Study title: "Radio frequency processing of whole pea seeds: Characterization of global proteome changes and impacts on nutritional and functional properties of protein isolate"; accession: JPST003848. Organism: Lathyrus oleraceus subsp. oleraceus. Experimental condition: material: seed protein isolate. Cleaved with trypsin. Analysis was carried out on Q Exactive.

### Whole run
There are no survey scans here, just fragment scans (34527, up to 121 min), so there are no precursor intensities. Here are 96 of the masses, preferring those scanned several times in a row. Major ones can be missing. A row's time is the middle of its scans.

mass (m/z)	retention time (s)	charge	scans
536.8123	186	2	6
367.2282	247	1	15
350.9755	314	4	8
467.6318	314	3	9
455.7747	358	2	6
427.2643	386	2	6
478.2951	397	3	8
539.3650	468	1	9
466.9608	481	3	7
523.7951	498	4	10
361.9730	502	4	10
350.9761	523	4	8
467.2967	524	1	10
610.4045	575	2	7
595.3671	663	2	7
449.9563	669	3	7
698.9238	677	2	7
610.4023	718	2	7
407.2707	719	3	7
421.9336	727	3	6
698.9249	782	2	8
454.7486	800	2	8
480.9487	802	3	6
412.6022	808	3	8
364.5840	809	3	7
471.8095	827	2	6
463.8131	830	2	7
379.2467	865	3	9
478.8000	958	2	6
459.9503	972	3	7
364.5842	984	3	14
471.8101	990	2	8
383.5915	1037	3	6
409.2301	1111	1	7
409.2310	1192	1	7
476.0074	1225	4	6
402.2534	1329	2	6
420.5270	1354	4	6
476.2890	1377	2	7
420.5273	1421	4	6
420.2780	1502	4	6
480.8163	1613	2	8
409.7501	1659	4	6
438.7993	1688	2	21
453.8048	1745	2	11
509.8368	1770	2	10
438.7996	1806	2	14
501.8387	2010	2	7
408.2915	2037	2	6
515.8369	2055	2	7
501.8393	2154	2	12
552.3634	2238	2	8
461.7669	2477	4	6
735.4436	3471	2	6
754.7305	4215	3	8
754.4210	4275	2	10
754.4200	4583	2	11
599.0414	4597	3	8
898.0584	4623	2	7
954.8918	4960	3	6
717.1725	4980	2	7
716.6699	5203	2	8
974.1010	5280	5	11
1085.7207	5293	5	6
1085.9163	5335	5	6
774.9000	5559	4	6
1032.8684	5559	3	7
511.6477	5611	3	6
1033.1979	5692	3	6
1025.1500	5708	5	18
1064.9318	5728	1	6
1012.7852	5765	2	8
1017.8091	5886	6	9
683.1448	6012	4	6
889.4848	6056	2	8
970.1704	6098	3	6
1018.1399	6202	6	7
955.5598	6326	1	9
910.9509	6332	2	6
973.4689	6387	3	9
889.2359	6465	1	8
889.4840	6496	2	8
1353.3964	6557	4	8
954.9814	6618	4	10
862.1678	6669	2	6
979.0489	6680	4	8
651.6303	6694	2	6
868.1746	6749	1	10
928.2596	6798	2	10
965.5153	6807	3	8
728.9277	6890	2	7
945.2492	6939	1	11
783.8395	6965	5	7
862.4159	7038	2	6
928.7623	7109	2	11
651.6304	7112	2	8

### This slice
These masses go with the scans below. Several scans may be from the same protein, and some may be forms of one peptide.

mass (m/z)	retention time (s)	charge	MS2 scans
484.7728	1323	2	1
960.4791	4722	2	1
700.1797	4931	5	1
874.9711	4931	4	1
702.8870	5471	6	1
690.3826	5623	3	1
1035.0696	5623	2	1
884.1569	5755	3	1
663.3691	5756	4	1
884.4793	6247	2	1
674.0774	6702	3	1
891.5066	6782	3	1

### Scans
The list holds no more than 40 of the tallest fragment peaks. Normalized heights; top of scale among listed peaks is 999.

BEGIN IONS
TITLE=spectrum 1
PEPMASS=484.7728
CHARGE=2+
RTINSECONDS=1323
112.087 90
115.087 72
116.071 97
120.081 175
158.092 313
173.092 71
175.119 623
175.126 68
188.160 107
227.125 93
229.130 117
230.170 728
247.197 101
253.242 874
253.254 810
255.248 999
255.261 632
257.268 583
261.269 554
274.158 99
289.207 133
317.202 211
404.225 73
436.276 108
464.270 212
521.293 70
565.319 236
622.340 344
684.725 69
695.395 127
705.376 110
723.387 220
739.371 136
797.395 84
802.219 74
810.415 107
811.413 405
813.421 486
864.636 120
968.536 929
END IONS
Peak identities:
- 175.119: y1 +R
- 404.225: y4 +GTA
- 317.202: b1 +(tmt)-S
- 464.270: b2 +F
- 565.319: b3 +T
- 622.340: b4 +G
- 723.387: b5 +T
- 158.092: y1-NH3
- 229.130: y2-NH3
- 705.376: b5-H2O
- 289.207: a1
- 436.276: a2
- 695.395: a5
- 968.536: precursor
- 112.087: Imm-R-NH3
- 120.081: Imm-F
- 230.170: tag ion
Likeliest peptide: (tmt)-SFTGTAR (confidence 99%)

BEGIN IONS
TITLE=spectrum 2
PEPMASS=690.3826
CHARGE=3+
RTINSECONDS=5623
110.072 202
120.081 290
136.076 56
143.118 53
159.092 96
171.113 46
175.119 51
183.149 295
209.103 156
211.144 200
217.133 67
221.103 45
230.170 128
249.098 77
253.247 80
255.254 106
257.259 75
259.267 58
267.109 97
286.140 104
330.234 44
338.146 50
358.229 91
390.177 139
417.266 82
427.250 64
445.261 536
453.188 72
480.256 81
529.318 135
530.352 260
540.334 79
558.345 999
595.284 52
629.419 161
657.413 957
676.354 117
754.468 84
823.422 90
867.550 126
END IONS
Peak identities:
- 390.177: y3 +HAY
- 358.229: b2 +(tmt)-GA
- 445.261: b3 +S
- 558.345: b4 +L
- 657.413: b5 +V
- 754.468: b6 +P
- 867.550: b7 +L
- 427.250: b3-H2O
- 540.334: b4-H2O
- 330.234: a2
- 417.266: a3
- 530.352: a4
- 629.419: a5
- 143.118: internal LG-CO
- 171.113: internal LG
- 183.149: internal PL-CO
- 209.103: internal HA
- 211.144: internal PL
- 249.098: internal EH-H2O
- 267.109: internal EH
- 286.140: internal GID
- 338.146: internal EHA
- 453.188: internal WEH
- 110.072: Imm-H
- 136.076: Imm-Y
- 159.092: Imm-W
- 230.170: tag ion
Likeliest peptide: (tmt)-GASLVPLLGIDVWEHAY (confidence 90%)

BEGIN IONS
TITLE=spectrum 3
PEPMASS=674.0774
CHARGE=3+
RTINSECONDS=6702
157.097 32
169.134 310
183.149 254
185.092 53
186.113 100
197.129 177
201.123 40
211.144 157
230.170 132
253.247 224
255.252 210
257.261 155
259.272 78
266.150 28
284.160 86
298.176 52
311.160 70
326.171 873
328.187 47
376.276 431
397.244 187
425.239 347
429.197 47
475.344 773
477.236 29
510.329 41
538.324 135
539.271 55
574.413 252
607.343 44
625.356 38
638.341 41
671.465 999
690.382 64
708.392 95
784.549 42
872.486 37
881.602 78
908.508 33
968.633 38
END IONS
Peak identities: no ion series assigned
Likeliest peptide: no confident match

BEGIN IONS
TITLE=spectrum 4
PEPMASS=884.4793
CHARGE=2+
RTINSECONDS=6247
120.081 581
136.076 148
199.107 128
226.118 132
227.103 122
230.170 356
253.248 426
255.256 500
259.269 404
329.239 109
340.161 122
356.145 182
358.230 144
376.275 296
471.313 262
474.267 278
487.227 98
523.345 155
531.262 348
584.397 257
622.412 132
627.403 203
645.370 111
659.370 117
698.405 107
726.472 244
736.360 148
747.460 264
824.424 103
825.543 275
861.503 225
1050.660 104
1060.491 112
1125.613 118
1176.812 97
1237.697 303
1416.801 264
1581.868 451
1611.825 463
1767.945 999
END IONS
Peak identities: no ion series assigned
Likeliest peptide: not identified

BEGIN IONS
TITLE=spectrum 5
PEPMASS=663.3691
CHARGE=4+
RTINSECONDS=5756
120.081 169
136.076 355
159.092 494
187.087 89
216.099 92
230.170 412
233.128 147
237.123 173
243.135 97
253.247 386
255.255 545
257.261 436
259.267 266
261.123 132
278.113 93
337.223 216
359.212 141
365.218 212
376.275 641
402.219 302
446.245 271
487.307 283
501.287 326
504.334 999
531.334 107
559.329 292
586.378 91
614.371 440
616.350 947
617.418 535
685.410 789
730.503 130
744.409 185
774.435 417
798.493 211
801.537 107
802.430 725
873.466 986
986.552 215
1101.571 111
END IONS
Peak identities:
- 376.275: y1 +K(tmt)
- 504.334: y2 +Q
- 617.418: y3 +I
- 730.503: y4 +L
- 801.537: y5 +A
- 359.212: b1 +(tmt)-E
- 446.245: b2 +S
- 559.329: b3 +L
- 616.350: b4 +G
- 802.430: b5 +W
- 873.466: b6 +A
- 986.552: b7 +I
- 1101.571: b8 +D
- 487.307: y2-NH3
- 531.334: a3
- 774.435: a5
- 216.099: internal TN
- 243.135: internal LE
- 120.081: Imm-F
- 159.092: Imm-W
- 230.170: tag ion
Likeliest peptide: (tmt)-ESLGWAIDTNFGSLEALIQK(tmt) (confidence 99%)

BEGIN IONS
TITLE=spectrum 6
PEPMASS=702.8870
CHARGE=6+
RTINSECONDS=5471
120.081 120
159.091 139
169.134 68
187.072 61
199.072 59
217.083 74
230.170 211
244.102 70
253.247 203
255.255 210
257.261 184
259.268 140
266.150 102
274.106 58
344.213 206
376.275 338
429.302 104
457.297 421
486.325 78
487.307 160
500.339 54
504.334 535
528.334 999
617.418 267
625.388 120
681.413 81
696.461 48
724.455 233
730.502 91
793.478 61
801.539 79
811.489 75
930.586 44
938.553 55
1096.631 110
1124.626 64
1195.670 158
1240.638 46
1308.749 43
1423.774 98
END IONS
Relative to scan 5, the neutral mass is about 1561.83 Da heavier. Shared peaks include that scan's y1, y2, y3, y4 and y5.
Peak identities:
- 376.275: y1 +K(tmt)
- 504.334: y2 +Q
- 617.418: y3 +I
- 730.502: y4 +L
- 801.539: y5 +A
- 930.586: y6 +E
- 344.213: b1 +(tmt)-N
- 457.297: b2 +L
- 528.334: b3 +A
- 625.388: b4 +P
- 724.455: b5 +V
- 811.489: b6 +S
- 1240.638: b11
- 486.325: y2-H2O
- 487.307: y2-NH3
- 793.478: b6-H2O
- 429.302: a2
- 500.339: a3
- 696.461: a5
- 187.072: internal EG
- 199.072: internal SE-H2O
- 217.083: internal SE
- 681.413: internal EPPK(tmt)
- 120.081: Imm-F
- 159.091: Imm-W
- 230.170: tag ion
Likeliest peptide: (tmt)-NLAPVSEGGGEPPK(tmt)ESLGWAIDTNFGSLEALIQK(tmt) (confidence 90%)

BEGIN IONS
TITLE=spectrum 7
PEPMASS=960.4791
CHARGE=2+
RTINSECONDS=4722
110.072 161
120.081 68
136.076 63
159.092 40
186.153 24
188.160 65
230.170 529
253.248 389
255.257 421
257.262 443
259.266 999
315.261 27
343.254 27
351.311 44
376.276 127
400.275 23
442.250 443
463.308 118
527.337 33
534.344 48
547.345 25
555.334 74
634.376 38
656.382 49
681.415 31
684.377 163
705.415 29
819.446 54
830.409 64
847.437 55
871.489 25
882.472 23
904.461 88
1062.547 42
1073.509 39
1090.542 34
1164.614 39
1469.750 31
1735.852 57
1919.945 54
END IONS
Peak identities:
- 376.276: y1 +K[+229.1629]
- 463.308: y2 +S
- 534.344: y3 +A
- 681.415: y4 +F
- 830.409: y5 +C[+45.9877]
- 1073.509: y7 +GW
- 442.250: b2 +[+229.1629]-PD
- 555.334: b3 +I
- 684.377: b4 +E
- 847.437: b5 +Y
- 904.461: b6 +G
- 1090.542: b7 +W
- 527.337: a3
- 656.382: a4
- 819.446: a5
- 1062.547: a7
- 1919.945: precursor
- 120.081: Imm-F
- 136.076: Imm-Y
- 159.092: Imm-W
- 230.170: tag ion
Likeliest peptide: [+229.1629]-PDIEYGWC[+45.9877]FASK[+229.1629] (confidence 90%)

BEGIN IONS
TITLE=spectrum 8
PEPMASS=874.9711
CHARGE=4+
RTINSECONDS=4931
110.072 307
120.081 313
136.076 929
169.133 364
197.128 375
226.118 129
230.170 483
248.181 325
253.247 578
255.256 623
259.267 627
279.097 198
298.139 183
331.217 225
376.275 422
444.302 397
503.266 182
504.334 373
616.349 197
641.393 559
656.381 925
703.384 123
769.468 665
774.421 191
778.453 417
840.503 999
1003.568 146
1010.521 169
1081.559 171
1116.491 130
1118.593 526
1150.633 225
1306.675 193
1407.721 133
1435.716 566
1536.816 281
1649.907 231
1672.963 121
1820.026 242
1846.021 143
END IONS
Peak identities:
- 376.275: y1 +K(tmt)
- 504.334: y2 +Q
- 641.393: y3 +H
- 778.453: y4 +H
- 1150.633: y7 +MQI
- 1536.816: y11
- 1649.907: y12 +I
- 1846.021: y14 +PV
- 331.217: b1 +(tmt)-T
- 444.302: b2 +L
- 656.381: b4 +PD
- 769.468: b5 +L
- 840.503: b6 +A
- 1003.568: b7 +Y
- 1118.593: b8 +D
- 169.133: internal PV-CO
- 197.128: internal PV
- 279.097: internal YD
- 110.072: Imm-H
- 136.076: Imm-Y
- 230.170: tag ion
Likeliest peptide: (tmt)-TLPDLAYDYGALEPVISGEIMQIHHQK(tmt) (confidence 99%)

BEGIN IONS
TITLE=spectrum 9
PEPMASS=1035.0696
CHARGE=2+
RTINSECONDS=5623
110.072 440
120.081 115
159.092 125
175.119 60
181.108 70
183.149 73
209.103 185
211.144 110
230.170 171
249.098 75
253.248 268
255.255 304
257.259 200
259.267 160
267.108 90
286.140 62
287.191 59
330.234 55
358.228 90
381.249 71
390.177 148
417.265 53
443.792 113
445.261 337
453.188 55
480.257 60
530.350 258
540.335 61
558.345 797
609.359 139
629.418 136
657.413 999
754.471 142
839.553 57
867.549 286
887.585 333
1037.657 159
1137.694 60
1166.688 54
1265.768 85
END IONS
The same neutral mass as scan 2, in a different charge state and at about the same time. Shared peaks include scan 2's b2, b3, b4, b5, b6, b7 and y3.
Peak identities:
- 390.177: y3 +HAY
- 287.191: b1 +(tmt)-G
- 358.228: b2 +A
- 445.261: b3 +S
- 558.345: b4 +L
- 657.413: b5 +V
- 754.471: b6 +P
- 867.549: b7 +L
- 1037.657: b9 +LG
- 1265.768: b11 +ID
- 540.335: b4-H2O
- 330.234: a2
- 417.265: a3
- 530.350: a4
- 629.418: a5
- 839.553: a7
- 181.108: internal HA-CO
- 183.149: internal PL-CO
- 209.103: internal HA
- 211.144: internal PL
- 249.098: internal EH-H2O
- 267.108: internal EH
- 286.140: internal GID
- 381.249: internal PLLG
- 453.188: internal WEH
- 609.359: internal PLLGID
- 110.072: Imm-H
- 159.092: Imm-W
- 230.170: tag ion
Likeliest peptide: (tmt)-GASLVPLLGIDVWEHAY (confidence 99%)

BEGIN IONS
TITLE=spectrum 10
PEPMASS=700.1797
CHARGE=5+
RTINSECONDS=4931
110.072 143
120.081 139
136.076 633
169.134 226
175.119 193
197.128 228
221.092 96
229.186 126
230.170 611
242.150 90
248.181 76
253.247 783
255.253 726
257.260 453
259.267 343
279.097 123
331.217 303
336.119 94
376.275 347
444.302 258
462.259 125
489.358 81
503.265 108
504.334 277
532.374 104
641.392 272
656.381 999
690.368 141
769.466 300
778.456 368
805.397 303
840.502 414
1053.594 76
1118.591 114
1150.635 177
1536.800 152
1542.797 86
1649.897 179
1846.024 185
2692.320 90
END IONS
Same neutral mass as scan 8, at another charge and at about the same time. Shared peaks include that scan's b8, y1, y2, y3, y4, y7, y12 and y14.
Peak identities:
- 376.275: y1 +K(tmt)
- 504.334: y2 +Q
- 641.392: y3 +H
- 778.456: y4 +H
- 1150.635: y7 +MQI
- 1649.897: y12
- 1846.024: y14 +PV
- 331.217: b1 +(tmt)-T
- 444.302: b2 +L
- 656.381: b4 +PD
- 769.466: b5 +L
- 840.502: b6 +A
- 1118.591: b8 +YD
- 169.134: internal PV-CO
- 197.128: internal PV
- 221.092: internal YG
- 242.150: internal QI
- 279.097: internal YD
- 336.119: internal DYG
- 110.072: Imm-H
- 136.076: Imm-Y
- 230.170: tag ion
Likeliest peptide: (tmt)-TLPDLAYDYGALEPVISGEIMQIHHQK(tmt) (confidence 99%)

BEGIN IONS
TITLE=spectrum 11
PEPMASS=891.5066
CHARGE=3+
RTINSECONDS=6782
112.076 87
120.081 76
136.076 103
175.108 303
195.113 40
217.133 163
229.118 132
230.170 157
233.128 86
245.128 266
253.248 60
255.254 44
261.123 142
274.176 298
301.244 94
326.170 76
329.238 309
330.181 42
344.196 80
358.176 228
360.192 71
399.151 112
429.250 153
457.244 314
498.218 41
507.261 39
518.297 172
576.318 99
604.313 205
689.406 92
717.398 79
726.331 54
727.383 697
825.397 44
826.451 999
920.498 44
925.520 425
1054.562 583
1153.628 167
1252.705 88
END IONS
Peak identities: no ion series assigned
Likeliest peptide: no reliable match

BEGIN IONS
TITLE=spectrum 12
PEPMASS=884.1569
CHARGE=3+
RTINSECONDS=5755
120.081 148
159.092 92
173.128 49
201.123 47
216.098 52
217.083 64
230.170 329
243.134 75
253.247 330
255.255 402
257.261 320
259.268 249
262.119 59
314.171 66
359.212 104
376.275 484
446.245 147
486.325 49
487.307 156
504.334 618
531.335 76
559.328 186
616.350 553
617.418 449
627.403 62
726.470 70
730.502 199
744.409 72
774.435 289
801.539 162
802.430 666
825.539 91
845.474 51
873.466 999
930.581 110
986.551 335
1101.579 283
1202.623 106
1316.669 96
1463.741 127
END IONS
Same neutral mass as scan 5, at another charge and at about the same time. Shared peaks include that scan's b6, b7, b8, y1, y2, y3, y4 and y5.
Peak identities:
- 376.275: y1 +K(tmt)
- 504.334: y2 +Q
- 617.418: y3 +I
- 730.502: y4 +L
- 801.539: y5 +A
- 930.581: y6 +E
- 359.212: b1 +(tmt)-E
- 446.245: b2 +S
- 559.328: b3 +L
- 616.350: b4 +G
- 802.430: b5 +W
- 873.466: b6 +A
- 986.551: b7 +I
- 1101.579: b8 +D
- 1202.623: b9 +T
- 1316.669: b10 +N
- 1463.741: b11 +F
- 486.325: y2-H2O
- 487.307: y2-NH3
- 531.335: a3
- 774.435: a5
- 845.474: a6
- 173.128: internal SL-CO
- 201.123: internal SL
- 216.098: internal TN
- 217.083: internal DT
- 243.134: internal LE
- 262.119: internal NF
- 314.171: internal LEA
- 120.081: Imm-F
- 159.092: Imm-W
- 230.170: tag ion
Likeliest peptide: (tmt)-ESLGWAIDTNFGSLEALIQK(tmt) (confidence 99%)

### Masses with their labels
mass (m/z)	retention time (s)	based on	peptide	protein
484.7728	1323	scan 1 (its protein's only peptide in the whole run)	(tmt)-SFTGTAR	Uncharacterized protein (A0A9D5B4K5) (rests on one peptide)
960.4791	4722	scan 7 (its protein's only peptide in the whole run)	[+229.1629]-PDIEYGWC[+45.9877]FASK[+229.1629]	Albumin-1 A (P62926) (rests on one peptide)
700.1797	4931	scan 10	(tmt)-TLPDLAYDYGALEPVISGEIMQIHHQK(tmt)	SODA
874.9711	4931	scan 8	(tmt)-TLPDLAYDYGALEPVISGEIMQIHHQK(tmt)	SODA
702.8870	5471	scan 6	(tmt)-NLAPVSEGGGEPPK(tmt)ESLGWAIDTNFGSLEALIQK(tmt)	SODA
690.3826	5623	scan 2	(tmt)-GASLVPLLGIDVWEHAY	SODA
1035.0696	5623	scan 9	(tmt)-GASLVPLLGIDVWEHAY	SODA
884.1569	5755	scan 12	(tmt)-ESLGWAIDTNFGSLEALIQK(tmt)	SODA
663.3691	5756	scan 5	(tmt)-ESLGWAIDTNFGSLEALIQK(tmt)	SODA
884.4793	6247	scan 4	unknown	-
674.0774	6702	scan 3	unknown	-
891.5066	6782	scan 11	unknown	-

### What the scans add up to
- Scans 2, 5, 6, 8, 9, 10 and 12: 4 peptides of Superoxide dismutase [Mn], mitochondrial (SODA, P27084). These scans cover residues 41-67, 118-151 and 184-200 of its 233 residues.